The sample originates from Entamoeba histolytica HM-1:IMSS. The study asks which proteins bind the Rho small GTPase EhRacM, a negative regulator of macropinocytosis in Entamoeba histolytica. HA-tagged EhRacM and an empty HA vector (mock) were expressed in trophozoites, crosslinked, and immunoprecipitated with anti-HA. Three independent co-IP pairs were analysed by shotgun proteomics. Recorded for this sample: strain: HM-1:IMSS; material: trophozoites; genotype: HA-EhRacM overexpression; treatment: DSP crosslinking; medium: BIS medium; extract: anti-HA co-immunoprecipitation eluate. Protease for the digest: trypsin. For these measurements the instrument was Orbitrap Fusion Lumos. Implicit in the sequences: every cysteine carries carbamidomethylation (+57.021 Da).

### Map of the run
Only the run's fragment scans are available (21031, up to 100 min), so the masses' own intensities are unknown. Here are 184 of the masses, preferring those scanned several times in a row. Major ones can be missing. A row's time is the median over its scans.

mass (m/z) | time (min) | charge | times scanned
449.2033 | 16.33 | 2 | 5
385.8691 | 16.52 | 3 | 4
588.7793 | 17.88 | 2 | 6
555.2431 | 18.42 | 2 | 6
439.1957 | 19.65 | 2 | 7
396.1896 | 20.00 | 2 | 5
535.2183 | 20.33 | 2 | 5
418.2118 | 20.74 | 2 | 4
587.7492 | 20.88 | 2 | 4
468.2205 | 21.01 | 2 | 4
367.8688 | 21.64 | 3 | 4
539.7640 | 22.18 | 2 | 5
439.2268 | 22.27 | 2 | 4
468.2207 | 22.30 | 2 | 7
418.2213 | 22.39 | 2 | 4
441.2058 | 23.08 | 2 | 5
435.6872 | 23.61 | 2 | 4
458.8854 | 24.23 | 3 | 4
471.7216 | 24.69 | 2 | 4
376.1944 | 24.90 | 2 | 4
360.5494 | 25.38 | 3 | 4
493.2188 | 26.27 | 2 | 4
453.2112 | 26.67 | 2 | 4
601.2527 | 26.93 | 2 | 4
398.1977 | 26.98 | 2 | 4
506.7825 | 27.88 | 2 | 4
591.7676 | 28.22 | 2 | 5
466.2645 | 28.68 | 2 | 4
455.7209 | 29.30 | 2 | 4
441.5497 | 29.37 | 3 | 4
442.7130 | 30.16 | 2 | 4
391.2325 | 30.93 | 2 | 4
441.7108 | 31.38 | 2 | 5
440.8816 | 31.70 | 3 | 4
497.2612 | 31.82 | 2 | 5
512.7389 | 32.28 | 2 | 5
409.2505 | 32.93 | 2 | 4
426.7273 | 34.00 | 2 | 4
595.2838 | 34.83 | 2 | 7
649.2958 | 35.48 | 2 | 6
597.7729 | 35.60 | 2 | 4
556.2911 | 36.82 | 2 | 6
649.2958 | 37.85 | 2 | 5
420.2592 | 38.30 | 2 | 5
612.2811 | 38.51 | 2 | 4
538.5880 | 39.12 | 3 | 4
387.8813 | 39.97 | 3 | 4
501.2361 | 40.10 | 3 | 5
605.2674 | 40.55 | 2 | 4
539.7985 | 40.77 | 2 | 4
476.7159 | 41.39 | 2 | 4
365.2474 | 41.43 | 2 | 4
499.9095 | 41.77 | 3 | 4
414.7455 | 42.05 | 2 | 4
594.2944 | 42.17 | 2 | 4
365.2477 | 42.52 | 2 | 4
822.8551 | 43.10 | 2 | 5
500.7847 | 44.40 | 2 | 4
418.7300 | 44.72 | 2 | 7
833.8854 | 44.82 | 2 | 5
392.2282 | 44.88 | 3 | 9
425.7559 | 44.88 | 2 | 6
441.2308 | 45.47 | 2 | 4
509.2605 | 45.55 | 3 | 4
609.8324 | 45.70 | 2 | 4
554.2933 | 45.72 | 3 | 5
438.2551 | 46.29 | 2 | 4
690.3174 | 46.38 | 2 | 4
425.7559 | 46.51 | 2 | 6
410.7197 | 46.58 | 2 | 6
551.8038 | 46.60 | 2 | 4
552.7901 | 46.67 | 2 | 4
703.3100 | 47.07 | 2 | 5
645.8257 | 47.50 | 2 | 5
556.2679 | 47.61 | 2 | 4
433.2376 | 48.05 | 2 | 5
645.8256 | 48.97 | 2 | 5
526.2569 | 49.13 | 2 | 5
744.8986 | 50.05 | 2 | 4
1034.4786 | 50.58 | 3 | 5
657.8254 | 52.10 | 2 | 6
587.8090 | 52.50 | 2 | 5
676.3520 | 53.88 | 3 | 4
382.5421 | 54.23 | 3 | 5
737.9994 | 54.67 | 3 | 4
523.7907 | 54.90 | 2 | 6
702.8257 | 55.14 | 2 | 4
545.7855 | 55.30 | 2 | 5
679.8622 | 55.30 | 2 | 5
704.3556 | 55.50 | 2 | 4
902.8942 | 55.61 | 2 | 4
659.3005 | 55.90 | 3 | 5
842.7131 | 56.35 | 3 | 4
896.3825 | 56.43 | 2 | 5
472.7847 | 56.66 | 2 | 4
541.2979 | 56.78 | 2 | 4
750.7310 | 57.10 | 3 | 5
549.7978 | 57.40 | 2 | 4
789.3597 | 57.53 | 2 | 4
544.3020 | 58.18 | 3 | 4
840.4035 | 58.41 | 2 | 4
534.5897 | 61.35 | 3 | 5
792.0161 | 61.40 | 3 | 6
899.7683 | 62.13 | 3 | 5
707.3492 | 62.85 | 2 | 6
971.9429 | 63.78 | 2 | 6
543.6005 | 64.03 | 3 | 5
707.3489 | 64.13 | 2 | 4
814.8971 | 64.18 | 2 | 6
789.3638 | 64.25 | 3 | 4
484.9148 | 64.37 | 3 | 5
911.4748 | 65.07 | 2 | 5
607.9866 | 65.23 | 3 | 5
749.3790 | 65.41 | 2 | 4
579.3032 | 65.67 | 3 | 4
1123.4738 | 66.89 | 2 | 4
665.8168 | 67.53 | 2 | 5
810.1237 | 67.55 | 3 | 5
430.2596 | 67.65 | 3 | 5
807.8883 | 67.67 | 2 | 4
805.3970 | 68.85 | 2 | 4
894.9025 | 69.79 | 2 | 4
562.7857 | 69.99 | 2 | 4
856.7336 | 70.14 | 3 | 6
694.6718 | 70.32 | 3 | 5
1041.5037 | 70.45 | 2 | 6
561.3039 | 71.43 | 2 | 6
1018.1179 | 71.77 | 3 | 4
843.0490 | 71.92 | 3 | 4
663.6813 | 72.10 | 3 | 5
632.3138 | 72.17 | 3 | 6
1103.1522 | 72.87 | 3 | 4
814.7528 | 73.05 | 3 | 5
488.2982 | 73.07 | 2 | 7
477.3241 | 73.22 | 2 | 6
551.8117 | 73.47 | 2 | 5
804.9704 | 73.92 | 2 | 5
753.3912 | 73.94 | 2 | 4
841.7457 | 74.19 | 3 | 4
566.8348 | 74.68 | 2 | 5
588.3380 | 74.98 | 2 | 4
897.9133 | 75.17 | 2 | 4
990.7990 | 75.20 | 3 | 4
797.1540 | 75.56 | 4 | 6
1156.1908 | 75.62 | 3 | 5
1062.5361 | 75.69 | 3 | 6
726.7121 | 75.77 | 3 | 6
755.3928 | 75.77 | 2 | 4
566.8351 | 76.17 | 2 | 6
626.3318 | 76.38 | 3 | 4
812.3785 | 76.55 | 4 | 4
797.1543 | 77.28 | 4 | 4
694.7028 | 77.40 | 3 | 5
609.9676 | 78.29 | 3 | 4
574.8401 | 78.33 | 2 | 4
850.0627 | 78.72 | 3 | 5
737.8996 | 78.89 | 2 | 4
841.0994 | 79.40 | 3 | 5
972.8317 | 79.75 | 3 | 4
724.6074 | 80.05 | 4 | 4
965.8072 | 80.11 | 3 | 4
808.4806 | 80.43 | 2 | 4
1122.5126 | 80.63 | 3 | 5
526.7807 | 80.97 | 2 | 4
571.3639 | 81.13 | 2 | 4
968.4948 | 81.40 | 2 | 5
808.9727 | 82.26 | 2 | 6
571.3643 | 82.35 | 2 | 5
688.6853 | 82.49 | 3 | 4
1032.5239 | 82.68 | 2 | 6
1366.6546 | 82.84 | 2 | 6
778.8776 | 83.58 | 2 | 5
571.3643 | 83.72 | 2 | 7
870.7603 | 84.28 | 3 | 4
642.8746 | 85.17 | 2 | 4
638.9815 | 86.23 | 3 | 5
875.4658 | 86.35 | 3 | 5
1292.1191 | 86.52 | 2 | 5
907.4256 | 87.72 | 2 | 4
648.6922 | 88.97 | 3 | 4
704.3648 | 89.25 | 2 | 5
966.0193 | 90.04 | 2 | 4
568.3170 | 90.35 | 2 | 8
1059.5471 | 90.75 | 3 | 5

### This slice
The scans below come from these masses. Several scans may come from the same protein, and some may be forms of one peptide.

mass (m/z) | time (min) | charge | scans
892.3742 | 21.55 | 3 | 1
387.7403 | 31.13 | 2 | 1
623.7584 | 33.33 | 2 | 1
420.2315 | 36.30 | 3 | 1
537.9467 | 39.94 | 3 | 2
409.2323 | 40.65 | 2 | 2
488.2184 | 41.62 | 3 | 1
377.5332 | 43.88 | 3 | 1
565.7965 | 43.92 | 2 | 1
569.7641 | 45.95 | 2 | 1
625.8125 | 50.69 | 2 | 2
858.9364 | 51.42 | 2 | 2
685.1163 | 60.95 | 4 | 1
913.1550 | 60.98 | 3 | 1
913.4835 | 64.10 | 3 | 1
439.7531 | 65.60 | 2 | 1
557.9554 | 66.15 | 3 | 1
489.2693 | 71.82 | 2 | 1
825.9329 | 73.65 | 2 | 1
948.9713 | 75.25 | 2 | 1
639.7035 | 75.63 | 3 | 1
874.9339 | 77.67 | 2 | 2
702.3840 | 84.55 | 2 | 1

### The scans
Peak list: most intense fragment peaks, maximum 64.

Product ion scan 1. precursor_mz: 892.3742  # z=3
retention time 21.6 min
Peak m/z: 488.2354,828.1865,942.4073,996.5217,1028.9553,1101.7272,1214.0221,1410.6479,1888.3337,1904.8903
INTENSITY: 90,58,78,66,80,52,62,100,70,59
Assigned peaks: [(488.2354, "y(4)"), (942.4073, "y(8)"), (1410.6479, "y(12)"), (1214.0221, "y(21)^2+")]
Leading candidate: TM[Oxidation]NQENSSDNQPNEKPNDQPDEK (possible)

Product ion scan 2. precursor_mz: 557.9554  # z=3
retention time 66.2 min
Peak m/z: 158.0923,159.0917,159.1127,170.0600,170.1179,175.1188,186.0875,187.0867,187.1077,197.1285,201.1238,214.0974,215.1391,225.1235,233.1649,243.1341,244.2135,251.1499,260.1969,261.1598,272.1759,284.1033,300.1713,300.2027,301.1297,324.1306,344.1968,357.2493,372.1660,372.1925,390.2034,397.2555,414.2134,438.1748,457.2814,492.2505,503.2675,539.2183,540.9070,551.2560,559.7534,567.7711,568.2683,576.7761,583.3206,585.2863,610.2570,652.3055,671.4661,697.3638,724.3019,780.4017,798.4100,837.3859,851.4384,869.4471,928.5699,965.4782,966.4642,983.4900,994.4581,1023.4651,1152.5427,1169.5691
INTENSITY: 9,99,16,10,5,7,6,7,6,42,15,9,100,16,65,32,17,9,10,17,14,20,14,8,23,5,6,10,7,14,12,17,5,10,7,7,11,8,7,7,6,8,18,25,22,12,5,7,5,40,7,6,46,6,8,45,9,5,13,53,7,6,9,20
Assigned peaks: [(260.1969, "y(2) +IK"), (397.2555, "y(3) +H"), (583.3206, "y(5) +GE"), (697.3638, "y(6) +N"), (798.4100, "y(7) +T"), (869.4471, "y(8) +A"), (983.4900, "y(9) +N"), (492.2505, "y(9)^2+"), (1169.5691, "y(10) +W"), (585.2863, "y(10)^2+"), (243.1341, "b(2) +EL"), (390.2034, "b(3) +F"), (780.4017, "y(7)-18"), (851.4384, "y(8)-18"), (965.4782, "y(9)-18"), (966.4642, "y(9)-17"), (1152.5427, "y(10)-17"), (576.7761, "y(10)-17^2+"), (225.1235, "b(2)-18"), (372.1925, "b(3)-18"), (215.1391, "a(2)"), (158.0923, "NA-28 internal"), (186.0875, "NA internal"), (233.1649, "LF-28 internal"), (251.1499, "HI internal"), (261.1598, "LF internal"), (272.1759, "IW-28 internal"), (300.1713, "IW internal"), (301.1297, "WN internal"), (324.1306, "GEH internal"), (372.1660, "WNA internal"), (414.2134, "IWN internal"), (438.1748, "NGEH internal"), (159.0917, "immonium W")]
Leading candidate: ELFIWNATNGEHIK (confident)

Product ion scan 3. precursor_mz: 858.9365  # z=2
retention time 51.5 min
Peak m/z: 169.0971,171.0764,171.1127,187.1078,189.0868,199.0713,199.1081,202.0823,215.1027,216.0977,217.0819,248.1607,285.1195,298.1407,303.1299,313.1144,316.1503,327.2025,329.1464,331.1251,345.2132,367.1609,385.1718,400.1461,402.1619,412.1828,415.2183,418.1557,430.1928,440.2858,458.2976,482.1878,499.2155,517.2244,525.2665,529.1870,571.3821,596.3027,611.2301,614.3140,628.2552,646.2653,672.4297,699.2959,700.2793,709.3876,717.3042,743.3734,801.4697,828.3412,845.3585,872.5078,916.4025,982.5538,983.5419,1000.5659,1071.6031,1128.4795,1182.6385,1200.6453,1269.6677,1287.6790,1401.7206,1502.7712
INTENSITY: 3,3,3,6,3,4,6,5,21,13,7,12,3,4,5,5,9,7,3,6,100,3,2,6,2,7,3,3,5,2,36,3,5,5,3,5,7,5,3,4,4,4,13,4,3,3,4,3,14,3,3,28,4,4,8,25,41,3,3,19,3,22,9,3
Assigned peaks: [(248.1607, "y(2) +TK"), (345.2132, "y(3) +P"), (458.2976, "y(4) +L"), (571.3821, "y(5) +I"), (672.4297, "y(6) +T"), (801.4697, "y(7) +E"), (872.5078, "y(8) +A"), (1000.5659, "y(9) +Q"), (1071.6031, "y(10) +A"), (1200.6453, "y(11) +E"), (1287.6790, "y(12) +S"), (1401.7206, "y(13) +N"), (1502.7712, "y(14) +T"), (215.1027, "b(2) +VD"), (316.1503, "b(3) +T"), (430.1928, "b(4) +N"), (517.2244, "b(5) +S"), (646.2653, "b(6) +E"), (717.3042, "b(7) +A"), (845.3585, "b(8) +Q"), (916.4025, "b(9) +A"), (327.2025, "y(3)-18"), (440.2858, "y(4)-18"), (982.5538, "y(9)-18"), (983.5419, "y(9)-17"), (1182.6385, "y(11)-18"), (1269.6677, "y(12)-18"), (743.3734, "y(14)-17^2+"), (298.1407, "b(3)-18"), (412.1828, "b(4)-18"), (499.2155, "b(5)-18"), (628.2552, "b(6)-18"), (699.2959, "b(7)-18"), (700.2793, "b(7)-17"), (828.3412, "b(8)-17"), (1128.4795, "b(11)-18"), (187.1078, "a(2)"), (171.1127, "PT-28 internal"), (189.0868, "DT-28 internal"), (199.0713, "DT-18 internal"), (199.1081, "PT internal"), (202.0823, "NS internal"), (216.0977, "TN internal"), (217.0819, "DT internal"), (285.1195, "TNS-18 internal"), (303.1299, "TNS internal"), (313.1144, "DTN-18 internal"), (329.1464, "EAQ internal"), (331.1251, "DTN internal"), (402.1619, "NSEA internal"), (415.2183, "AETI internal"), (418.1557, "DTNS internal")]
Leading candidate: VDTNSEAQAETILPTK (confident)

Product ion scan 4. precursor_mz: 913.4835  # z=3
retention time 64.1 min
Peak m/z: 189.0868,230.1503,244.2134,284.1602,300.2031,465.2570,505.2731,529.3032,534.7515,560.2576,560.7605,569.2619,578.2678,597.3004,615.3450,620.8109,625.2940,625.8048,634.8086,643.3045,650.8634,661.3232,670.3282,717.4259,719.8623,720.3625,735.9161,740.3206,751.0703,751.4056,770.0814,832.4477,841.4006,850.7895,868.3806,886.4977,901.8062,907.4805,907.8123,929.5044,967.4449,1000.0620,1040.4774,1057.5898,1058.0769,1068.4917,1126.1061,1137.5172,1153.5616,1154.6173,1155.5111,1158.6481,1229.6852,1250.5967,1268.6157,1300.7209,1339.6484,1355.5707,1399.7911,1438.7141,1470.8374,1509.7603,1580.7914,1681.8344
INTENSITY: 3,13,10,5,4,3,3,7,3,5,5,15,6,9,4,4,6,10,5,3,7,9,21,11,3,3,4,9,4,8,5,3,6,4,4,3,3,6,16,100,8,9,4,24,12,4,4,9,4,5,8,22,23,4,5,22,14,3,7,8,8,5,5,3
Assigned peaks: [(505.2731, "y(5)"), (717.4259, "y(7) +VL"), (832.4477, "y(8) +D"), (929.5044, "y(9) +P"), (465.2570, "y(9)^2+"), (1057.5898, "y(10) +K"), (529.3032, "y(10)^2+"), (1158.6481, "y(11) +T"), (1229.6852, "y(12) +A"), (615.3450, "y(12)^2+"), (1300.7209, "y(13) +A"), (650.8634, "y(13)^2+"), (1399.7911, "y(14) +V"), (1470.8374, "y(15) +A"), (735.9161, "y(15)^2+"), (886.4977, "y(18)^2+ +TSI"), (1000.0620, "y(21)^2+ +GAV"), (1126.1061, "y(23)^2+ +HN[Deamidated]"), (1154.6173, "y(24)^2+ +G"), (850.7895, "y(26)^3+ +LE"), (189.0868, "b(2) +ST"), (625.2940, "b(6)"), (740.3206, "b(7) +N[Deamidated]"), (868.3806, "b(9) +GA"), (967.4449, "b(10) +V"), (1068.4917, "b(11) +T"), (534.7515, "b(11)^2+"), (578.2678, "b(12)^2+ +S"), (1268.6157, "b(13) +I"), (634.8086, "b(13)^2+"), (1339.6484, "b(14) +A"), (670.3282, "b(14)^2+"), (1438.7141, "b(15) +V"), (719.8623, "b(15)^2+"), (1509.7603, "b(16) +A"), (1580.7914, "b(17) +A"), (1681.8344, "b(18) +T"), (284.1602, "b(3)-18"), (1137.5172, "b(12)-18"), (569.2619, "b(12)-18^2+"), (1250.5967, "b(13)-18"), (625.8048, "b(13)-18^2+"), (661.3232, "b(14)-18^2+"), (597.3004, "a(6)"), (907.4805, "precursor-18^3+"), (907.8123, "precursor-17^3+"), (230.1503, "TK internal"), (720.3625, "b(15)^2+ M+1")]
Leading candidate: STLEGHN[Deamidated]GAVTSIAVAATKPDVLVSGSR (confident)

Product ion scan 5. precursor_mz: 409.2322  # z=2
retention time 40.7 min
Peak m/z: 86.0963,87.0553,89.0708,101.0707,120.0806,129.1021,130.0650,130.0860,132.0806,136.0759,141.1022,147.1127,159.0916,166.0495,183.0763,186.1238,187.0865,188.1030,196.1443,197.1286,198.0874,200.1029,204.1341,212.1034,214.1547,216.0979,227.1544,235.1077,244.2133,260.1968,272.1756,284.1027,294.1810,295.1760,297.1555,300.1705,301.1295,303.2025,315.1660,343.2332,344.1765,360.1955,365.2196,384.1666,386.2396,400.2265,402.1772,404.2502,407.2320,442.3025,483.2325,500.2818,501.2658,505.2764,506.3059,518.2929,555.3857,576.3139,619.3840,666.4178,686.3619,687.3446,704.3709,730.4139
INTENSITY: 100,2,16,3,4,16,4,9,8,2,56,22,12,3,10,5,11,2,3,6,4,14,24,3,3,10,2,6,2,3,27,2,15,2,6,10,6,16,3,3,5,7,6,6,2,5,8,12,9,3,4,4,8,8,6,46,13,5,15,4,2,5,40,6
Assigned peaks: [(147.1127, "y(1) +K"), (204.1341, "y(2) +G"), (303.2025, "y(3) +V"), (404.2502, "y(4) +T"), (518.2929, "y(5) +N"), (704.3709, "y(6) +W"), (300.1705, "b(2) +LW"), (129.1021, "y(1)-18"), (130.0860, "y(1)-17"), (186.1238, "y(2)-18"), (386.2396, "y(4)-18"), (500.2818, "y(5)-18"), (501.2658, "y(5)-17"), (686.3619, "y(6)-18"), (687.3446, "y(6)-17"), (344.1765, "y(6)-17^2+"), (272.1756, "a(2)"), (400.2265, "precursor-18^2+"), (188.1030, "NT-28 internal"), (198.0874, "NT-18 internal"), (216.0979, "NT internal"), (297.1555, "NTV-18 internal"), (301.1295, "WN internal"), (315.1660, "NTV internal"), (384.1666, "WNT-18 internal"), (402.1772, "WNT internal"), (86.0963, "immonium L/I"), (87.0553, "immonium N"), (159.0916, "immonium W")]
Leading candidate: LWNTVGK (confident)

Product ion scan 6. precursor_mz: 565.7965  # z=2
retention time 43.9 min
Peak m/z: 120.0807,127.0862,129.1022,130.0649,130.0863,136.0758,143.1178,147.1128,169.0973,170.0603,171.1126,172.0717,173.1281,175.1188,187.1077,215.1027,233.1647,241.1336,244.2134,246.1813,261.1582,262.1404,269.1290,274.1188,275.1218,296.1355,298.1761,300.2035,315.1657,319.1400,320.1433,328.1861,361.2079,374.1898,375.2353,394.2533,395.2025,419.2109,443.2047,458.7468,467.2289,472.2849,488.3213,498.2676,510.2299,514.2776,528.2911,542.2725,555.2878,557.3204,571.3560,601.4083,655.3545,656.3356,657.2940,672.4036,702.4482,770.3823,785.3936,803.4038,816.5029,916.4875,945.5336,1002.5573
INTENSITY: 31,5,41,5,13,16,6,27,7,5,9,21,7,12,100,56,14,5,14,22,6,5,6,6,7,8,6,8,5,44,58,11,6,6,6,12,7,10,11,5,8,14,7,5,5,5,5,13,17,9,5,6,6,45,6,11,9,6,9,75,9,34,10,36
Assigned peaks: [(147.1128, "y(1) +K"), (262.1404, "y(2) +D"), (361.2079, "y(3) +V"), (498.2676, "y(4) +H"), (555.2878, "y(5) +G"), (656.3356, "y(6) +T"), (803.4038, "y(7) +F"), (916.4875, "y(8) +I"), (458.7468, "y(8)^2+"), (215.1027, "b(2) +DV"), (328.1861, "b(3) +I"), (770.3823, "b(7)"), (129.1022, "y(1)-18"), (130.0863, "y(1)-17"), (785.3936, "y(7)-18"), (187.1077, "a(2)"), (233.1647, "IF-28 internal"), (261.1582, "IF internal"), (296.1355, "TGH internal"), (395.2025, "TGHV internal"), (443.2047, "FTGH internal"), (120.0807, "immonium F")]
Leading candidate: DVIFTGHVDK (confident)
Another precursor seems to contribute: KGENTLISIR (2+), giving y(1) 175.1188, b(3) 315.1657, y(3) 375.2353, y(4) 488.3213, y(6) 702.4482, y(8) 945.5336, y(9) 1002.5573

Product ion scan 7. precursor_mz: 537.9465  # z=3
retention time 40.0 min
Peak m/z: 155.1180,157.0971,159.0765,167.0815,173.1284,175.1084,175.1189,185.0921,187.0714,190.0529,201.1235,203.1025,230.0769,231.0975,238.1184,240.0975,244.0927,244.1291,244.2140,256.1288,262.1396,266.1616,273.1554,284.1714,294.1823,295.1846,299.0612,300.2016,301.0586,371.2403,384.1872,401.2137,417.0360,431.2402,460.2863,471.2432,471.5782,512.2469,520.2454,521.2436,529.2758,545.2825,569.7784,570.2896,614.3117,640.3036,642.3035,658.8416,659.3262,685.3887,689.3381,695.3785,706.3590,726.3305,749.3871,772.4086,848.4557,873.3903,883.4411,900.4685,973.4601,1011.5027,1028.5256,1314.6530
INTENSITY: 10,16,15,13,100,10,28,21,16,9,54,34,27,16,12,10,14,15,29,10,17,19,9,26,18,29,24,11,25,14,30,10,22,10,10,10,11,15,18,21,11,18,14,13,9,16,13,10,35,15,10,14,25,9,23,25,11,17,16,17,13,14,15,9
Assigned peaks: [(284.1714, "y(2) +HK"), (431.2402, "y(3) +F"), (545.2825, "y(4) +N"), (659.3262, "y(5) +N"), (772.4086, "y(6) +L"), (900.4685, "y(7) +Q"), (1028.5256, "y(8) +Q"), (614.3117, "y(10)^2+ +AQ"), (1314.6530, "y(11) +S"), (706.3590, "y(12)^2+ +P"), (471.2432, "y(12)^3+"), (201.1235, "b(2) +VT"), (266.1616, "y(2)-18"), (642.3035, "y(5)-17"), (883.4411, "y(7)-17"), (1011.5027, "y(8)-17"), (173.1284, "a(2)"), (238.1184, "PSA-18 internal"), (256.1288, "PSA internal"), (384.1872, "PSAQ internal"), (512.2469, "PSAQQ internal"), (640.3036, "PSAQQQ internal"), (471.5782, "y(12)^3+ M+1")]
Leading candidate: VTPSAQQQLNNFHK (confident)

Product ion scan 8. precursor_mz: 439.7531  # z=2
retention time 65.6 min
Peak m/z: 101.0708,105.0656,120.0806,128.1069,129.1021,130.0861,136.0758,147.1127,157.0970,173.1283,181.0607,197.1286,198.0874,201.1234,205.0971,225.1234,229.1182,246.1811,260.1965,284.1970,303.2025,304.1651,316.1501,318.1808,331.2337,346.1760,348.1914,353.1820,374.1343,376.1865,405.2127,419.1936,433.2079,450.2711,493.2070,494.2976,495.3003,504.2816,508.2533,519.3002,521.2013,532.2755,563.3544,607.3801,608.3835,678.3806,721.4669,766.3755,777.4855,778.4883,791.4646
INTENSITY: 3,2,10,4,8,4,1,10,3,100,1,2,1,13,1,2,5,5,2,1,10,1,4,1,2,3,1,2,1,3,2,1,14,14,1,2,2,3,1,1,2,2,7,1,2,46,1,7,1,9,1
Assigned peaks: [(147.1127, "y(1) +K"), (246.1811, "y(2) +V"), (303.2025, "y(3) +G"), (450.2711, "y(4) +F"), (563.3544, "y(5) +I"), (678.3806, "y(6) +D"), (791.4646, "y(7) +I"), (201.1234, "b(2) +SI"), (316.1501, "b(3) +D"), (129.1021, "y(1)-18"), (130.0861, "y(1)-17"), (173.1283, "a(2)"), (205.0971, "FG internal"), (229.1182, "ID internal"), (304.1651, "FGV internal"), (318.1808, "IFG internal"), (376.1865, "DIF internal"), (433.2079, "DIFG internal"), (120.0806, "immonium F")]
Leading candidate: SIDIFGVK (confident)
Another precursor seems to contribute: VGLLYALK (2+), giving b(2) 157.0970, y(2) 260.1965, y(3) 331.2337, y(4) 494.2976, y(5) 607.3801, y(7) 777.4855

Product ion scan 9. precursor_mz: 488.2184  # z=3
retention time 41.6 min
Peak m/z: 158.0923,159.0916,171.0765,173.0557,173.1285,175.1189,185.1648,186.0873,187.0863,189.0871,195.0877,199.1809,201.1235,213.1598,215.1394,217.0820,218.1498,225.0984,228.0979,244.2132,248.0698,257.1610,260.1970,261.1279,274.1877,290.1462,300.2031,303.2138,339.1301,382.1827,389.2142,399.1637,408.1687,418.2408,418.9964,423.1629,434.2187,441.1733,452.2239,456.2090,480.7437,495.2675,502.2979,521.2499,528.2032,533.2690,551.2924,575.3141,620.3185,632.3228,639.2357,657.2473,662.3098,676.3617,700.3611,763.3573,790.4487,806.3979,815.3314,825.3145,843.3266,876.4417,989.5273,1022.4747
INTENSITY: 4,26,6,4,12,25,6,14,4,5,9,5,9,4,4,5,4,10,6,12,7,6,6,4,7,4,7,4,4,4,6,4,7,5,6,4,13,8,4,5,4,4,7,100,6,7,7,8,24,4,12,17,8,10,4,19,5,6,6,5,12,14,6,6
Assigned peaks: [(175.1189, "y(1) +R"), (274.1877, "y(2) +V"), (434.2187, "y(3) +C"), (521.2499, "y(4) +S"), (261.1279, "y(4)^2+"), (620.3185, "y(5) +V"), (806.3979, "y(6) +W"), (1022.4747, "y(8) +SE"), (217.0820, "b(2) +TD"), (441.1733, "b(4) +SH"), (528.2032, "b(5) +S"), (657.2473, "b(6) +E"), (843.3266, "b(7) +W"), (158.0923, "y(1)-17"), (257.1610, "y(2)-17"), (423.1629, "b(4)-18"), (639.2357, "b(6)-18"), (825.3145, "b(7)-18"), (189.0871, "a(2)"), (815.3314, "a(7)"), (225.0984, "SH internal"), (248.0698, "SC internal"), (159.0916, "immonium W")]
Leading candidate: TDSHSEWVSCVR (confident)
Another precursor seems to contribute: DGTTVILTEDDRK (3+), giving b(2) 173.0557, y(2) 303.2138, y(3) 418.2408, y(4) 533.2690, y(5) 662.3098, y(6) 763.3573, y(7) 876.4417, y(8) 989.5273

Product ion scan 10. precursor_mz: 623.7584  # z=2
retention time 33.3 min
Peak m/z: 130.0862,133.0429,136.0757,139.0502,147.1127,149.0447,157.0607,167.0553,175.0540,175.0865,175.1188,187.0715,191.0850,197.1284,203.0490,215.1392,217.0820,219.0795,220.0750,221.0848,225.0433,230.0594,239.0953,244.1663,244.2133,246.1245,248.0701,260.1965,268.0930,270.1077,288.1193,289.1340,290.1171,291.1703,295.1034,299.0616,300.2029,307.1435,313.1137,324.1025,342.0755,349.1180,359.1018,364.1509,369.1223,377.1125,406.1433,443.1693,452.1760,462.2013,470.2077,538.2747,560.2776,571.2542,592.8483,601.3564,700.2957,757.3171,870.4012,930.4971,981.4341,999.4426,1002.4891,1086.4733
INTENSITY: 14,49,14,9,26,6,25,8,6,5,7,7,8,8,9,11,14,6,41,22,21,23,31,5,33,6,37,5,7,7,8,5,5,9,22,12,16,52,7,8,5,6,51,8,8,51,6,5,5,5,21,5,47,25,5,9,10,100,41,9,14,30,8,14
Assigned peaks: [(147.1127, "y(1) +K"), (307.1435, "y(2) +C"), (470.2077, "y(3) +Y"), (571.2542, "y(4) +T"), (700.2957, "y(5) +E"), (757.3171, "y(6) +G"), (870.4012, "y(7) +I"), (999.4426, "y(8) +E"), (1086.4733, "y(9) +S"), (248.0701, "b(2) +CS"), (377.1125, "b(3) +E"), (130.0862, "y(1)-17"), (289.1340, "y(2)-18"), (290.1171, "y(2)-17"), (981.4341, "y(8)-18"), (230.0594, "b(2)-18"), (359.1018, "b(3)-18"), (133.0429, "a(1)"), (220.0750, "a(2)"), (349.1180, "a(3)"), (187.0715, "GE internal"), (217.0820, "SE internal"), (270.1077, "GET-18 internal"), (288.1193, "GET internal"), (324.1025, "YC internal"), (136.0757, "immonium Y")]
Leading candidate: CSEIGETYCK (confident)

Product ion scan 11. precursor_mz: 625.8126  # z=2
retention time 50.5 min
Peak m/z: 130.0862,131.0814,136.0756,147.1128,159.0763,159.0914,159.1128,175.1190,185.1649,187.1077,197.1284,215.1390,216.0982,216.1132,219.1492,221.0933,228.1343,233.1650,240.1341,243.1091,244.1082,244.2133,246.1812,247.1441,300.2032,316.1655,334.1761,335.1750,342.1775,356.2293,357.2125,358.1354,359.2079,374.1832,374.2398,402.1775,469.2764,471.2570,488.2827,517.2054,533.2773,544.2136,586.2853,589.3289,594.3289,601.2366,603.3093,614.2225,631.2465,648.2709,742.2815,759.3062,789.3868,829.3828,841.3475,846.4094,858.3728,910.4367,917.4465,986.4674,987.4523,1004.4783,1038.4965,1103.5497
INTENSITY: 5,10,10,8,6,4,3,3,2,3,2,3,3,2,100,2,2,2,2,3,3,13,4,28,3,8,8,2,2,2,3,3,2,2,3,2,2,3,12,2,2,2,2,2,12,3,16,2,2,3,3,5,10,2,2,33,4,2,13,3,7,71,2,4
Assigned peaks: [(147.1128, "y(1) +K"), (246.1812, "y(2) +V"), (374.2398, "y(3) +Q"), (488.2827, "y(4) +N"), (603.3093, "y(5) +D"), (789.3868, "y(6) +W"), (846.4094, "y(7) +G"), (917.4465, "y(8) +A"), (1004.4783, "y(9) +S"), (1103.5497, "y(10) +V"), (247.1441, "b(2) +FV"), (334.1761, "b(3) +S"), (130.0862, "y(1)-17"), (356.2293, "y(3)-18"), (357.2125, "y(3)-17"), (471.2570, "y(4)-17"), (586.2853, "y(5)-17"), (829.3828, "y(7)-17"), (986.4674, "y(9)-18"), (987.4523, "y(9)-17"), (316.1655, "b(3)-18"), (219.1492, "a(2)"), (131.0814, "SA-28 internal"), (159.0763, "SA internal"), (159.1128, "VS-28 internal"), (187.1077, "VS internal"), (216.0982, "SAG internal"), (216.1132, "GW-28 internal"), (228.1343, "QV internal"), (243.1091, "NQ internal"), (244.1082, "GW internal"), (342.1775, "NQV internal"), (358.1354, "DNQ internal"), (402.1775, "SAGW internal"), (544.2136, "WDNQ internal"), (159.0914, "immonium W")]
Leading candidate: FVSAGWDNQVK (confident)

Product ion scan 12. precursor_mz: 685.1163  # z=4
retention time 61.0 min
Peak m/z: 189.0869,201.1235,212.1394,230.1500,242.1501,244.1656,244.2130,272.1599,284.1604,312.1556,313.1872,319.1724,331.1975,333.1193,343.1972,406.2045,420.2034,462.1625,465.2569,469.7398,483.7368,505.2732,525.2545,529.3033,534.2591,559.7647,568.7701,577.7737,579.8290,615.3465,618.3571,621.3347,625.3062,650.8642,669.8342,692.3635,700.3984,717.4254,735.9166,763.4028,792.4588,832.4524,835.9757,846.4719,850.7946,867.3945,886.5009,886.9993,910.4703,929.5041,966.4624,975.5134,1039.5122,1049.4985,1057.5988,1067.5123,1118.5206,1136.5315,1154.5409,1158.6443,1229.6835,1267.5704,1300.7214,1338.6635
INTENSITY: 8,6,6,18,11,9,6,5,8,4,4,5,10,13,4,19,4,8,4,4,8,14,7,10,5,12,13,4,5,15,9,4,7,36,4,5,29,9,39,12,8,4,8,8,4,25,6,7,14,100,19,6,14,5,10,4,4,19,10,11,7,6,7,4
Relative to scan 4, the neutral mass is about 0.99 Da lighter. Shared peaks include that scan's y(10)^2+, y(11), y(12), y(12)^2+, y(13), y(13)^2+, y(15)^2+ and y(18)^2+. Shifted by that mass, divided by the ion's charge: that scan's b(9) to 867.3945, b(10) to 966.4624, b(11) to 1067.5123, b(11)^2+ to 534.2591, b(12)^2+ to 577.7737.
Assigned peaks: [(319.1724, "y(3) +GSR"), (406.2045, "y(4) +S"), (505.2732, "y(5) +V"), (618.3571, "y(6) +L"), (717.4254, "y(7) +V"), (832.4524, "y(8) +D"), (929.5041, "y(9) +P"), (465.2569, "y(9)^2+"), (1057.5988, "y(10) +K"), (529.3033, "y(10)^2+"), (1158.6443, "y(11) +T"), (579.8290, "y(11)^2+"), (1229.6835, "y(12) +A"), (615.3465, "y(12)^2+"), (1300.7214, "y(13) +A"), (650.8642, "y(13)^2+"), (700.3984, "y(14)^2+ +V"), (735.9166, "y(15)^2+ +A"), (792.4588, "y(16)^2+ +I"), (835.9757, "y(17)^2+ +S"), (886.5009, "y(18)^2+ +T"), (189.0869, "b(2) +ST"), (867.3945, "b(9)"), (966.4624, "b(10) +V"), (483.7368, "b(10)^2+"), (1067.5123, "b(11) +T"), (534.2591, "b(11)^2+"), (1154.5409, "b(12) +S"), (577.7737, "b(12)^2+"), (1338.6635, "b(14) +IA"), (669.8342, "b(14)^2+"), (284.1604, "b(3)-18"), (1049.4985, "b(11)-18"), (525.2545, "b(11)-18^2+"), (1136.5315, "b(12)-18"), (568.7701, "b(12)-18^2+"), (1039.5122, "a(11)"), (201.1235, "VT internal"), (212.1394, "TK-18 internal"), (230.1500, "TK internal"), (242.1501, "AVA internal"), (272.1599, "AVT internal"), (312.1556, "PDV internal"), (313.1872, "AVAA internal"), (343.1972, "VAAT internal"), (886.9993, "y(18)^2+ M+1")]
Leading candidate: STLEGHNGAVTSIAVAATKPDVLVSGSR (confident)

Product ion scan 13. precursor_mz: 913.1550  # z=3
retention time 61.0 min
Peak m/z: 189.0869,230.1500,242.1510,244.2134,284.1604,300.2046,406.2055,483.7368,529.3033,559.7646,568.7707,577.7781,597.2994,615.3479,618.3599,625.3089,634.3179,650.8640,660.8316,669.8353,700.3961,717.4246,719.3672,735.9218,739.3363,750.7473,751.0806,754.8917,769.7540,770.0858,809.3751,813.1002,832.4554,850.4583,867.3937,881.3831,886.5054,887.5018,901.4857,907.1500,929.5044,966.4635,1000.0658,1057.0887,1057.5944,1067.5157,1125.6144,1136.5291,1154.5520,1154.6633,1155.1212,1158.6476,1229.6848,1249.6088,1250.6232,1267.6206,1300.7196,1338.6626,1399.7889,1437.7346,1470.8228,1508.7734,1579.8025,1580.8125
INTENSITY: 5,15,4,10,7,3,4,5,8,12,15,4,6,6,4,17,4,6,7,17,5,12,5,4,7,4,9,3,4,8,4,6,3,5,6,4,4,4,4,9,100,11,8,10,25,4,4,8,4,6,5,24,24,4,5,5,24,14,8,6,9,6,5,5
Same neutral mass as scan 12, at another charge and at about the same time. The peaks in common include that scan's y(11), y(12), y(12)^2+, y(13), y(13)^2+, y(14)^2+, y(15)^2+ and y(18)^2+.
Assigned peaks: [(406.2055, "y(4)"), (618.3599, "y(6) +LV"), (717.4246, "y(7) +V"), (832.4554, "y(8) +D"), (929.5044, "y(9) +P"), (1057.5944, "y(10) +K"), (529.3033, "y(10)^2+"), (1158.6476, "y(11) +T"), (1229.6848, "y(12) +A"), (615.3479, "y(12)^2+"), (1300.7196, "y(13) +A"), (650.8640, "y(13)^2+"), (1399.7889, "y(14) +V"), (700.3961, "y(14)^2+"), (1470.8228, "y(15) +A"), (735.9218, "y(15)^2+"), (886.5054, "y(18)^2+ +TSI"), (1000.0658, "y(21)^2+ +GAV"), (1057.0887, "y(22)^2+ +N"), (1125.6144, "y(23)^2+ +H"), (850.4583, "y(26)^3+ +LEG"), (189.0869, "b(2) +ST"), (739.3363, "b(7)"), (867.3937, "b(9) +GA"), (966.4635, "b(10) +V"), (483.7368, "b(10)^2+"), (1067.5157, "b(11) +T"), (1154.5520, "b(12) +S"), (577.7781, "b(12)^2+"), (1267.6206, "b(13) +I"), (634.3179, "b(13)^2+"), (1338.6626, "b(14) +A"), (669.8353, "b(14)^2+"), (1437.7346, "b(15) +V"), (719.3672, "b(15)^2+"), (1508.7734, "b(16) +A"), (754.8917, "b(16)^2+"), (1579.8025, "b(17) +A"), (284.1604, "b(3)-18"), (1136.5291, "b(12)-18"), (568.7707, "b(12)-18^2+"), (1249.6088, "b(13)-18"), (625.3089, "b(13)-18^2+"), (660.8316, "b(14)-18^2+"), (907.1500, "precursor-18^3+"), (230.1500, "TK internal"), (242.1510, "AVA internal"), (1580.8125, "b(17) M+1")]
Leading candidate: STLEGHNGAVTSIAVAATKPDVLVSGSR (confident)

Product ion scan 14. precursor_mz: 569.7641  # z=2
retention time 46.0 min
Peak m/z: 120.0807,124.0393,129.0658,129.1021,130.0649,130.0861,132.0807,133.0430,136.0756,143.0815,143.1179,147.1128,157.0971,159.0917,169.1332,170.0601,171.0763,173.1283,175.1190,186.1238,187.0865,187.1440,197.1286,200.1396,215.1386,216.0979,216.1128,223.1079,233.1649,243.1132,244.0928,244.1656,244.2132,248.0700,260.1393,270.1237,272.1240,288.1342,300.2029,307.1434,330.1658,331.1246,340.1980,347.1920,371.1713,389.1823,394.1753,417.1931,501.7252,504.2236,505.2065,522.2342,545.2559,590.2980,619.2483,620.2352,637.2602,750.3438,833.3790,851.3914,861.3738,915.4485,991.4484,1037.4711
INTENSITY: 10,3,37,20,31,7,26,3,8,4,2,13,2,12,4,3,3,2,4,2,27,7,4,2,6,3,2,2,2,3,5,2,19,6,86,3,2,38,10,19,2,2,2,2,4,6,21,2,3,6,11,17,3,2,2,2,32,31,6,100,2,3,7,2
Assigned peaks: [(147.1128, "y(1) +K"), (307.1434, "y(2) +C"), (394.1753, "y(3) +S"), (522.2342, "y(4) +Q"), (637.2602, "y(5) +D"), (750.3438, "y(6) +L"), (851.3914, "y(7) +T"), (1037.4711, "y(8) +W"), (288.1342, "b(2) +TW"), (389.1823, "b(3) +T"), (129.1021, "y(1)-18"), (130.0861, "y(1)-17"), (504.2236, "y(4)-18"), (505.2065, "y(4)-17"), (619.2483, "y(5)-18"), (620.2352, "y(5)-17"), (833.3790, "y(7)-18"), (417.1931, "y(7)-18^2+"), (270.1237, "b(2)-18"), (371.1713, "b(3)-18"), (260.1393, "a(2)"), (187.1440, "TL-28 internal"), (197.1286, "TL-18 internal"), (215.1386, "TL internal"), (216.0979, "QS internal"), (244.0928, "DQ internal"), (248.0700, "SC internal"), (330.1658, "TLD internal"), (331.1246, "DQS internal"), (133.0430, "immonium C(cam)"), (159.0917, "immonium W")]
Leading candidate: TWTLDQSCK (confident)

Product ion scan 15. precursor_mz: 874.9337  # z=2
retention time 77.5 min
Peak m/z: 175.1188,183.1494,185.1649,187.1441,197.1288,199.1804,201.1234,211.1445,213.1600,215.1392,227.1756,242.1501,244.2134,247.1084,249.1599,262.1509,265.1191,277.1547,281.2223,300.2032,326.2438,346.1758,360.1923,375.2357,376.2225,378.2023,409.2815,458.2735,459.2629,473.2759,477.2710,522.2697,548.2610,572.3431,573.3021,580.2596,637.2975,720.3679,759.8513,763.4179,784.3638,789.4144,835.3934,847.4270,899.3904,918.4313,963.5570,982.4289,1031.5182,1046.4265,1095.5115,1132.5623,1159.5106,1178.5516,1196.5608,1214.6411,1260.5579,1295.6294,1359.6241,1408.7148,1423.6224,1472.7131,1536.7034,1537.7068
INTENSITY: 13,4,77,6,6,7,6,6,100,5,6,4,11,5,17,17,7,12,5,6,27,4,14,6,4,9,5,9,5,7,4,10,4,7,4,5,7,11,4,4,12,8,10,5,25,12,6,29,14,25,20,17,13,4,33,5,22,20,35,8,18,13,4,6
Assigned peaks: [(175.1188, "y(1) +R"), (262.1509, "y(2) +S"), (375.2357, "y(3) +I"), (522.2697, "y(4) +M[Oxidation]"), (637.2975, "y(5) +D"), (784.3638, "y(6) +F"), (899.3904, "y(7) +D"), (1046.4265, "y(8) +M[Oxidation]"), (1159.5106, "y(9) +L"), (580.2596, "y(9)^2+"), (1260.5579, "y(10) +T"), (1423.6224, "y(11) +Y"), (1536.7034, "y(12) +I"), (213.1600, "b(2) +VI"), (326.2438, "b(3) +I"), (458.2735, "y(4)-64"), (573.3021, "y(5)-64"), (720.3679, "y(6)-64"), (835.3934, "y(7)-64"), (982.4289, "y(8)-64"), (1095.5115, "y(9)-64"), (548.2610, "y(9)-64^2+"), (1196.5608, "y(10)-64"), (1359.6241, "y(11)-64"), (1472.7131, "y(12)-64"), (759.8513, "y(12)-18^2+"), (572.3431, "b(5)-18"), (185.1649, "a(2)"), (187.1441, "TL-28 internal"), (197.1288, "TL-18 internal"), (199.1804, "II-28 internal"), (201.1234, "IS internal"), (215.1392, "TL internal"), (227.1756, "II internal"), (247.1084, "YT-18 internal"), (249.1599, "IY-28 internal"), (265.1191, "YT internal"), (277.1547, "IY internal"), (360.1923, "IYT-18 internal"), (378.2023, "IYT internal"), (1537.7068, "y(12) M+1")]
Leading candidate: VIIYTLM[Oxidation]DFDM[Oxidation]ISR (confident)

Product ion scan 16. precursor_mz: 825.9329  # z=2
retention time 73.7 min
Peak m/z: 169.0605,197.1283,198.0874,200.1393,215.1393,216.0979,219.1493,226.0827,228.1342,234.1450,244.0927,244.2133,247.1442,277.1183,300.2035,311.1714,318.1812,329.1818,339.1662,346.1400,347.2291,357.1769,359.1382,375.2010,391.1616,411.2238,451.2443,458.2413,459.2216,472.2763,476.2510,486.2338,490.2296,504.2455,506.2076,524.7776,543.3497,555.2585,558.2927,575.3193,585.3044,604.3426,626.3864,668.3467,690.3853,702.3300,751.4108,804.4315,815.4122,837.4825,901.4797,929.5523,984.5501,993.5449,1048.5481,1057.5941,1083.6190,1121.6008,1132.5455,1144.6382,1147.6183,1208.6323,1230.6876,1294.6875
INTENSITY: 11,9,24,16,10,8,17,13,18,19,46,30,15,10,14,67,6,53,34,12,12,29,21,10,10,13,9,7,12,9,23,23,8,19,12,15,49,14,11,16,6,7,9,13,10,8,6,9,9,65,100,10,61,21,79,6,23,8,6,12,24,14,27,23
Assigned peaks: [(234.1450, "y(2) +SK"), (347.2291, "y(3) +I"), (543.3497, "y(5) +PV"), (690.3853, "y(6) +M[Oxidation]"), (804.4315, "y(7) +N"), (901.4797, "y(8) +P"), (451.2443, "y(8)^2+"), (1048.5481, "y(9) +F"), (524.7776, "y(9)^2+"), (1147.6183, "y(10) +V"), (1294.6875, "y(11) +F"), (244.0927, "b(3) +EGG"), (357.1769, "b(4) +I"), (504.2455, "b(5) +F"), (626.3864, "y(6)-64"), (837.4825, "y(8)-64"), (984.5501, "y(9)-64"), (1083.6190, "y(10)-64"), (1230.6876, "y(11)-64"), (169.0605, "b(2)-18"), (226.0827, "b(3)-18"), (339.1662, "b(4)-18"), (486.2338, "b(5)-18"), (585.3044, "b(6)-18"), (216.0979, "a(3)"), (329.1818, "a(4)"), (476.2510, "a(5)"), (197.1283, "PV internal"), (219.1493, "FV-28 internal"), (228.1342, "GGI internal"), (247.1442, "FV internal"), (318.1812, "GIF internal"), (359.1382, "PNM[Oxidation] internal"), (375.2010, "GGIF internal"), (458.2413, "VFPN internal"), (506.2076, "FPNM[Oxidation] internal"), (555.2585, "PNM[Oxidation]PV internal"), (668.3467, "PNM[Oxidation]PVI internal")]
Leading candidate: EGGIFVFPNM[Oxidation]PVISK (confident)

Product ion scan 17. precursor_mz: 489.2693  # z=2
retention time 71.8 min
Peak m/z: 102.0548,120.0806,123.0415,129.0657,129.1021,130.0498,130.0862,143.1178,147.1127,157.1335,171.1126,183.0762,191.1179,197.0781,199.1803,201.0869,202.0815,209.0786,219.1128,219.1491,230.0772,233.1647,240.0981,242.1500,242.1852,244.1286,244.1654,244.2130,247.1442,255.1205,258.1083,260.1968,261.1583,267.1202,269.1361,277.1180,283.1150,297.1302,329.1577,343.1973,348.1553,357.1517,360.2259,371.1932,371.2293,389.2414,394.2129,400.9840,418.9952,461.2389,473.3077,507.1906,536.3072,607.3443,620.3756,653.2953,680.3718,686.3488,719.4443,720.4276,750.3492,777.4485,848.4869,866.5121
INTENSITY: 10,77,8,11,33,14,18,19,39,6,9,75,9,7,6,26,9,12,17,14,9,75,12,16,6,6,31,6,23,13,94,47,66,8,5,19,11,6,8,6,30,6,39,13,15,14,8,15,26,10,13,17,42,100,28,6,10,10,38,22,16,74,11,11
Assigned peaks: [(147.1127, "y(1) +K"), (260.1968, "y(2) +L"), (389.2414, "y(3) +E"), (536.3072, "y(4) +F"), (607.3443, "y(5) +A"), (720.4276, "y(6) +L"), (777.4485, "y(7) +G"), (848.4869, "y(8) +A"), (130.0498, "b(1) +[Acetyl]-S"), (201.0869, "b(2) +A"), (258.1083, "b(3) +G"), (371.1932, "b(4) +L"), (129.1021, "y(1)-18"), (130.0862, "y(1)-17"), (242.1852, "y(2)-18"), (371.2293, "y(3)-18"), (183.0762, "b(2)-18"), (240.0981, "b(3)-18"), (102.0548, "a(1)"), (343.1973, "a(4)"), (129.0657, "AG internal"), (143.1178, "GL-28 internal"), (171.1126, "GL internal"), (191.1179, "AF-28 internal"), (219.1128, "AF internal"), (242.1500, "AGL internal"), (277.1180, "FE internal"), (348.1553, "AFE internal"), (461.2389, "LAFE internal"), (120.0806, "immonium F")]
Leading candidate: [Acetyl]-SAGLAFELK (confident)

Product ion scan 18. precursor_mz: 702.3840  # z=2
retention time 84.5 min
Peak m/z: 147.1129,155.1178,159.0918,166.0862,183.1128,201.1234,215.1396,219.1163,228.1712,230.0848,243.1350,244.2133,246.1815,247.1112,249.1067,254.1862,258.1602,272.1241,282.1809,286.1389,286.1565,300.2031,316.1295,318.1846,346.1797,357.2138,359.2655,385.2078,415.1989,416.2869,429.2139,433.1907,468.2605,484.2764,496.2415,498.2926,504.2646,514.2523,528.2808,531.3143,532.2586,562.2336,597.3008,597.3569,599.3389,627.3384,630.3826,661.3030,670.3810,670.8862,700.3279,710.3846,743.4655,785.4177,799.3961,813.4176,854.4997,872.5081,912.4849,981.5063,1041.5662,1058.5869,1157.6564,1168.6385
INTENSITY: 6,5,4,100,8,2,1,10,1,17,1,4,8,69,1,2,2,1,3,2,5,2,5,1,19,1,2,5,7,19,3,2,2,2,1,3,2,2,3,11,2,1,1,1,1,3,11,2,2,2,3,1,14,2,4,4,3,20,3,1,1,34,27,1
Assigned peaks: [(147.1129, "y(1) +K"), (246.1815, "y(2) +V"), (359.2655, "y(3) +L"), (416.2869, "y(4) +G"), (531.3143, "y(5) +D"), (630.3826, "y(6) +V"), (743.4655, "y(7) +I"), (872.5081, "y(8) +E"), (1058.5869, "y(9) +W"), (1157.6564, "y(10) +V"), (247.1112, "b(2) +VM[Oxidation]"), (346.1797, "b(3) +V"), (532.2586, "b(4) +W"), (661.3030, "b(5) +E"), (228.1712, "y(2)-18"), (854.4997, "y(8)-18"), (1041.5662, "y(9)-17"), (183.1128, "b(2)-64"), (282.1809, "b(3)-64"), (468.2605, "b(4)-64"), (514.2523, "b(4)-18"), (597.3008, "b(5)-64"), (710.3846, "b(6)-64"), (981.5063, "b(9)-64"), (219.1163, "a(2)"), (318.1846, "a(3)"), (504.2646, "a(4)"), (670.3810, "precursor-64^2+"), (215.1396, "EI-28 internal"), (243.1350, "EI internal"), (258.1602, "VW-28 internal"), (272.1241, "VDG internal"), (286.1389, "DGL internal"), (286.1565, "VW internal"), (316.1295, "WE internal"), (385.2078, "IVDG internal"), (415.1989, "VWE internal"), (429.2139, "WEI internal"), (433.1907, "M[Oxidation]VW internal"), (528.2808, "VWEI internal"), (562.2336, "M[Oxidation]VWE internal"), (159.0918, "immonium W"), (670.8862, "precursor-64^2+ M+1")]
Leading candidate: VM[Oxidation]VWEIVDGLVK (confident)

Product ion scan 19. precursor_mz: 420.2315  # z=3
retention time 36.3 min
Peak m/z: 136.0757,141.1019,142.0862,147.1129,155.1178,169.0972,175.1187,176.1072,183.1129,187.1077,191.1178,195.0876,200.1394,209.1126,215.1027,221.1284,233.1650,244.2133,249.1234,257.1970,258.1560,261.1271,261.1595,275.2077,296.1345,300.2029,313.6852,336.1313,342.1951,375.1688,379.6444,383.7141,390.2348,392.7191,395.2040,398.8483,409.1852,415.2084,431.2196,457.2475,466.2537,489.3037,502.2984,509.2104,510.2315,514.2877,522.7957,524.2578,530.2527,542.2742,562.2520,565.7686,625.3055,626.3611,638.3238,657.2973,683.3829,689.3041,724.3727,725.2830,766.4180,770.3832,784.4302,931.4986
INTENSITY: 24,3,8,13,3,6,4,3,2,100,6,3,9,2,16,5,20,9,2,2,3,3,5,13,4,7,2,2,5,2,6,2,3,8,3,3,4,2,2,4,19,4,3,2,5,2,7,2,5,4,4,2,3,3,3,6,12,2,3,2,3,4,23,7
Relative to scan 6, this peptide measures about 128.09 Da heavier. Shared peaks include that scan's b(2), b(7) and y(1). Shifted by that mass: scan 6's y(2) to 390.2348 (y(3) here), y(3) to 489.3037 (y(4) here), y(4) to 626.3611 (y(5) here), y(5) to 683.3829 (y(6) here), y(6) to 784.4302 (y(7) here).
Assigned peaks: [(147.1129, "y(1) +K"), (275.2077, "y(2) +K"), (390.2348, "y(3) +D"), (489.3037, "y(4) +V"), (626.3611, "y(5) +H"), (313.6852, "y(5)^2+"), (683.3829, "y(6) +G"), (342.1951, "y(6)^2+"), (784.4302, "y(7) +T"), (392.7191, "y(7)^2+"), (931.4986, "y(8) +F"), (466.2537, "y(8)^2+"), (522.7957, "y(9)^2+ +I"), (215.1027, "b(2) +DV"), (770.3832, "b(7)"), (257.1970, "y(2)-18"), (766.4180, "y(7)-18"), (383.7141, "y(7)-18^2+"), (514.2877, "y(9)-17^2+"), (457.2475, "b(4)-18"), (187.1077, "a(2)"), (195.0876, "GH internal"), (221.1284, "FT-28 internal"), (233.1650, "IF-28 internal"), (249.1234, "FT internal"), (261.1595, "IF internal"), (296.1345, "TGH internal"), (395.2040, "TGHV internal"), (409.1852, "GHVD internal")]
Leading candidate: DVIFTGHVDKK (confident)

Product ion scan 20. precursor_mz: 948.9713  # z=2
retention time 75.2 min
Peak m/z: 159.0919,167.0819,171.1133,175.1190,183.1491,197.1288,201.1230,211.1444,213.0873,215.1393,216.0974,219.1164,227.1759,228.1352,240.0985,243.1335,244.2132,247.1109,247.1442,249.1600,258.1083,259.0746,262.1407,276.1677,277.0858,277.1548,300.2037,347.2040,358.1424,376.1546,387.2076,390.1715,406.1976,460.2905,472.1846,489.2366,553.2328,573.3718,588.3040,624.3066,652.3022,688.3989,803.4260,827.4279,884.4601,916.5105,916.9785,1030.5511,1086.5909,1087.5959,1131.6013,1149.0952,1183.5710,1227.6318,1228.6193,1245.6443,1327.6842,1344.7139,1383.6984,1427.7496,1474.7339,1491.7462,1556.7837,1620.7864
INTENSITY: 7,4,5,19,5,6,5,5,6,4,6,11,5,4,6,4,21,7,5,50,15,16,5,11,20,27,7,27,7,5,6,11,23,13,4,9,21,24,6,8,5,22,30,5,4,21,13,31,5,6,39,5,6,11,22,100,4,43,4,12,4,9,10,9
Assigned peaks: [(175.1190, "y(1) +R"), (276.1677, "y(2) +T"), (347.2040, "y(3) +A"), (460.2905, "y(4) +L"), (573.3718, "y(5) +L"), (688.3989, "y(6) +D"), (803.4260, "y(7) +D"), (916.5105, "y(8) +L"), (1030.5511, "y(9) +N"), (1131.6013, "y(10) +T"), (1245.6443, "y(11) +N"), (1344.7139, "y(12) +V"), (1491.7462, "y(13) +M[Oxidation]"), (1620.7864, "y(14) +E"), (277.1548, "b(2) +YL"), (406.1976, "b(3) +E"), (553.2328, "b(4) +M[Oxidation]"), (652.3022, "b(5) +V"), (1227.6318, "y(11)-18"), (1228.6193, "y(11)-17"), (1327.6842, "y(12)-17"), (1427.7496, "y(13)-64"), (1474.7339, "y(13)-17"), (1556.7837, "y(14)-64"), (489.2366, "b(4)-64"), (588.3040, "b(5)-64"), (249.1600, "a(2)"), (624.3066, "a(5)"), (916.9785, "precursor-64^2+"), (215.1393, "LE-28 internal"), (216.0974, "NT internal"), (219.1164, "M[Oxidation]V-28 internal"), (227.1759, "LL internal"), (228.1352, "NL internal"), (243.1335, "LE internal"), (247.1109, "M[Oxidation]V internal"), (259.0746, "EM[Oxidation]-18 internal"), (277.0858, "EM[Oxidation] internal"), (358.1424, "EM[Oxidation]V-18 internal"), (376.1546, "EM[Oxidation]V internal"), (390.1715, "LEM[Oxidation] internal")]
Leading candidate: YLEM[Oxidation]VNTNLDDLLATR (confident)

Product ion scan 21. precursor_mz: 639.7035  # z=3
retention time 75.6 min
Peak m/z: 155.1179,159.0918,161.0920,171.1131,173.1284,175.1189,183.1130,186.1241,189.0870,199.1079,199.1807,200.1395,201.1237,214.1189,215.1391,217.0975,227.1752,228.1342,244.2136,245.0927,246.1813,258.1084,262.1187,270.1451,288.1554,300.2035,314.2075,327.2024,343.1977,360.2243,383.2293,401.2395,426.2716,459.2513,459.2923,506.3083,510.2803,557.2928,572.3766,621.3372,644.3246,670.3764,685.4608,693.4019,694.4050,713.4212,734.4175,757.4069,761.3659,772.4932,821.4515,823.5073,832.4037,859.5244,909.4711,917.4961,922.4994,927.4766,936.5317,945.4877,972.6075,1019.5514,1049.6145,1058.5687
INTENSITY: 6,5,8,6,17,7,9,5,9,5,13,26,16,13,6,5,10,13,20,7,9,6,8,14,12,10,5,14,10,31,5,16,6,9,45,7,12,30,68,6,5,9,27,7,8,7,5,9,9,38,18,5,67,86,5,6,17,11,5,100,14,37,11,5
Assigned peaks: [(246.1813, "y(2) +VK"), (360.2243, "y(3) +N"), (459.2923, "y(4) +V"), (572.3766, "y(5) +I"), (685.4608, "y(6) +I"), (772.4932, "y(7) +S"), (859.5244, "y(8) +S"), (972.6075, "y(9) +I"), (189.0870, "b(2) +TS"), (761.3659, "b(7)"), (832.4037, "b(8) +A"), (945.4877, "b(9) +L"), (1058.5687, "b(10) +I"), (343.1977, "y(3)-17"), (258.1084, "b(3)-18"), (927.4766, "b(9)-18"), (161.0920, "a(2)"), (917.4961, "a(9)"), (173.1284, "SL-28 internal"), (183.1130, "SL-18 internal"), (186.1241, "VN-28 internal"), (199.1807, "LI-28 internal"), (201.1237, "SL internal"), (214.1189, "VN internal"), (227.1752, "LI internal"), (270.1451, "SSL-18 internal"), (288.1554, "SSL internal"), (314.2075, "LIS internal"), (327.2024, "IVN internal"), (401.2395, "LISS internal"), (426.2716, "IVNV internal")]
Leading candidate: TSSLKEDALISSIIVNVK (confident)

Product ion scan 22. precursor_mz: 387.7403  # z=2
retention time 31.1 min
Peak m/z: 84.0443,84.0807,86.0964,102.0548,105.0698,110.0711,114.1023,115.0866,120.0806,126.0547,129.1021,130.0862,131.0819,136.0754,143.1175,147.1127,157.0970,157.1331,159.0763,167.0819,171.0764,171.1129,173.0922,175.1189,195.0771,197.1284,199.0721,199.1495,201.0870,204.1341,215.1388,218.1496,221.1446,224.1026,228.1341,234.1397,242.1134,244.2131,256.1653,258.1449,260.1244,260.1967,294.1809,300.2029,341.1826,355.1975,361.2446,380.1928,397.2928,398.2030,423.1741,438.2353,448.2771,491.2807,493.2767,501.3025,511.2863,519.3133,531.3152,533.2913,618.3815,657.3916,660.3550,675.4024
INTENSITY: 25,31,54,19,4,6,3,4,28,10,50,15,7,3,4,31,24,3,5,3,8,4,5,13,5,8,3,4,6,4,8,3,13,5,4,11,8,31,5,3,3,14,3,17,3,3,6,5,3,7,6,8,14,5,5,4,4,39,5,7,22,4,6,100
Assigned peaks: [(147.1127, "y(1) +K"), (260.1967, "y(2) +I"), (361.2446, "y(3) +T"), (448.2771, "y(4) +S"), (519.3133, "y(5) +A"), (618.3815, "y(6) +V"), (675.4024, "y(7) +G"), (157.0970, "b(2) +VG"), (256.1653, "b(3) +V"), (130.0862, "y(1)-17"), (501.3025, "y(5)-18"), (657.3916, "y(7)-18"), (129.1021, "a(2)"), (131.0819, "AS-28 internal"), (143.1175, "VA-28 internal"), (159.0763, "AS internal"), (171.1129, "VA internal"), (197.1284, "TI-18 internal"), (215.1388, "TI internal"), (228.1341, "GVA internal"), (242.1134, "AST-18 internal"), (258.1449, "VAS internal"), (260.1244, "AST internal"), (84.0807, "immonium K-17"), (86.0964, "immonium L/I")]
Leading candidate: VGVASTIK (confident)

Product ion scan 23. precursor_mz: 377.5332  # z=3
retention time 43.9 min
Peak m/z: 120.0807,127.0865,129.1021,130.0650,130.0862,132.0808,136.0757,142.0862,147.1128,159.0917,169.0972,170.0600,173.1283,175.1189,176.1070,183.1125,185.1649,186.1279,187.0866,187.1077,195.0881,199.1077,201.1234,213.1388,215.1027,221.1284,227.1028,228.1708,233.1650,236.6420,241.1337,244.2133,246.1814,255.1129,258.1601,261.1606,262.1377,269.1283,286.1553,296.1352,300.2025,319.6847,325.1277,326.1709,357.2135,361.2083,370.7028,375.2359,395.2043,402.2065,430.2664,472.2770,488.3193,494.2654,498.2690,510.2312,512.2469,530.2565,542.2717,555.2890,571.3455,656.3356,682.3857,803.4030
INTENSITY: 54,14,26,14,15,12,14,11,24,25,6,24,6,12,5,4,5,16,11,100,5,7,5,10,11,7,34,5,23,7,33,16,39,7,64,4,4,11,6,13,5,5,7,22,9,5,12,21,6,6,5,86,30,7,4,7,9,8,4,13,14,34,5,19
The same neutral mass as scan 6, in a different charge state and at about the same time. Recurring here: that scan's b(2), y(1), y(2), y(3), y(4), y(5), y(6) and y(7).
Assigned peaks: [(147.1128, "y(1) +K"), (262.1377, "y(2) +D"), (361.2083, "y(3) +V"), (498.2690, "y(4) +H"), (555.2890, "y(5) +G"), (656.3356, "y(6) +T"), (803.4030, "y(7) +F"), (402.2065, "y(7)^2+"), (215.1027, "b(2) +DV"), (129.1021, "y(1)-18"), (130.0862, "y(1)-17"), (187.1077, "a(2)"), (296.1352, "TGH internal"), (395.2043, "TGHV internal"), (120.0807, "immonium F")]
Leading candidate: DVIFTGHVDK (confident)

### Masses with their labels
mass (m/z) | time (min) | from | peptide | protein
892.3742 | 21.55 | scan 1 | TM[Oxidation]NQENSSDNQPNEKPNDQPDEK (uncertain) | Cysteine-rich surface protein (C4MAD9), if the peptide is right
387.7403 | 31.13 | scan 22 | VGVASTIK | Guanine nucleotide-binding protein subunit beta 2-like 1, putative (C4LU92)
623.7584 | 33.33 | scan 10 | CSEIGETYCK | Cysteine-rich surface protein (C4MAD9)
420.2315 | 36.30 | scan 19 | DVIFTGHVDKK | Guanine nucleotide-binding protein subunit beta 2-like 1, putative (C4LU92)
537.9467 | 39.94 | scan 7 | VTPSAQQQLNNFHK | WD domain containing protein (C4LT18)
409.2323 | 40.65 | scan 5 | LWNTVGK | Guanine nucleotide-binding protein subunit beta 2-like 1, putative (C4LU92)
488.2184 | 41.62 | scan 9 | TDSHSEWVSCVR | Guanine nucleotide-binding protein subunit beta 2-like 1, putative (C4LU92)
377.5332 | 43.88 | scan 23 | DVIFTGHVDK | Guanine nucleotide-binding protein subunit beta 2-like 1, putative (C4LU92)
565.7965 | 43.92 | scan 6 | DVIFTGHVDK | Guanine nucleotide-binding protein subunit beta 2-like 1, putative (C4LU92)
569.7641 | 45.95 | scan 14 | TWTLDQSCK | Guanine nucleotide-binding protein subunit beta 2-like 1, putative (C4LU92)
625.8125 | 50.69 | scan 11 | FVSAGWDNQVK | Guanine nucleotide-binding protein subunit beta 2-like 1, putative (C4LU92)
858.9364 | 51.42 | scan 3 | VDTNSEAQAETILPTK | Guanine nucleotide-binding protein subunit beta 2-like 1, putative (C4LU92)
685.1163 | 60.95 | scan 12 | STLEGHNGAVTSIAVAATKPDVLVSGSR | Guanine nucleotide-binding protein subunit beta 2-like 1, putative (C4LU92)
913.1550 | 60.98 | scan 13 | STLEGHNGAVTSIAVAATKPDVLVSGSR | Guanine nucleotide-binding protein subunit beta 2-like 1, putative (C4LU92)
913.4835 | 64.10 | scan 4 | STLEGHN[Deamidated]GAVTSIAVAATKPDVLVSGSR | Guanine nucleotide-binding protein subunit beta 2-like 1, putative (C4LU92)
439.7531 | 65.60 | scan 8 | SIDIFGVK | WD domain containing protein (C4LT18)
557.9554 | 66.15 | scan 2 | ELFIWNATNGEHIK | WD domain containing protein (C4LT18)
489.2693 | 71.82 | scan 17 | [Acetyl]-SAGLAFELK | Guanine nucleotide-binding protein subunit beta 2-like 1, putative (C4LU92)
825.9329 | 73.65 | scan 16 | EGGIFVFPNM[Oxidation]PVISK | WD domain containing protein (C4LT18)
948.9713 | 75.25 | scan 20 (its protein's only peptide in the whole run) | YLEM[Oxidation]VNTNLDDLLATR | Conserved oligomeric Golgi complex subunit 4 N-terminal domain-containing protein (C4LY13) (rests on one peptide)
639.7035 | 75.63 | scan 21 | TSSLKEDALISSIIVNVK | WD domain containing protein (C4LT18)
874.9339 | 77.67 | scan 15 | VIIYTLM[Oxidation]DFDM[Oxidation]ISR | WD domain containing protein (C4LT18)
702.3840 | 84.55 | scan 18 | VM[Oxidation]VWEIVDGLVK | WD domain containing protein (C4LT18)

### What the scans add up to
- Scans 2, 7, 8, 15, 16, 18 and 21: 7 peptides of WD domain containing protein (EHI_148480, C4LT18). These scans cover residues 55-68, 92-103, 136-149, 237-254, 267-280, 308-322 and 324-331 of its 370 residues.
- Scans 3, 4, 5, 6, 9, 11, 12, 13, 14, 17, 19, 22 and 23: 10 peptides of Guanine nucleotide-binding protein subunit beta 2-like 1, putative (EHI_110400, C4LU92). These scans cover residues 2-38, 47-62, 136-142, 149-160, 170-189, 295-305 and 311-318 of its 321 residues.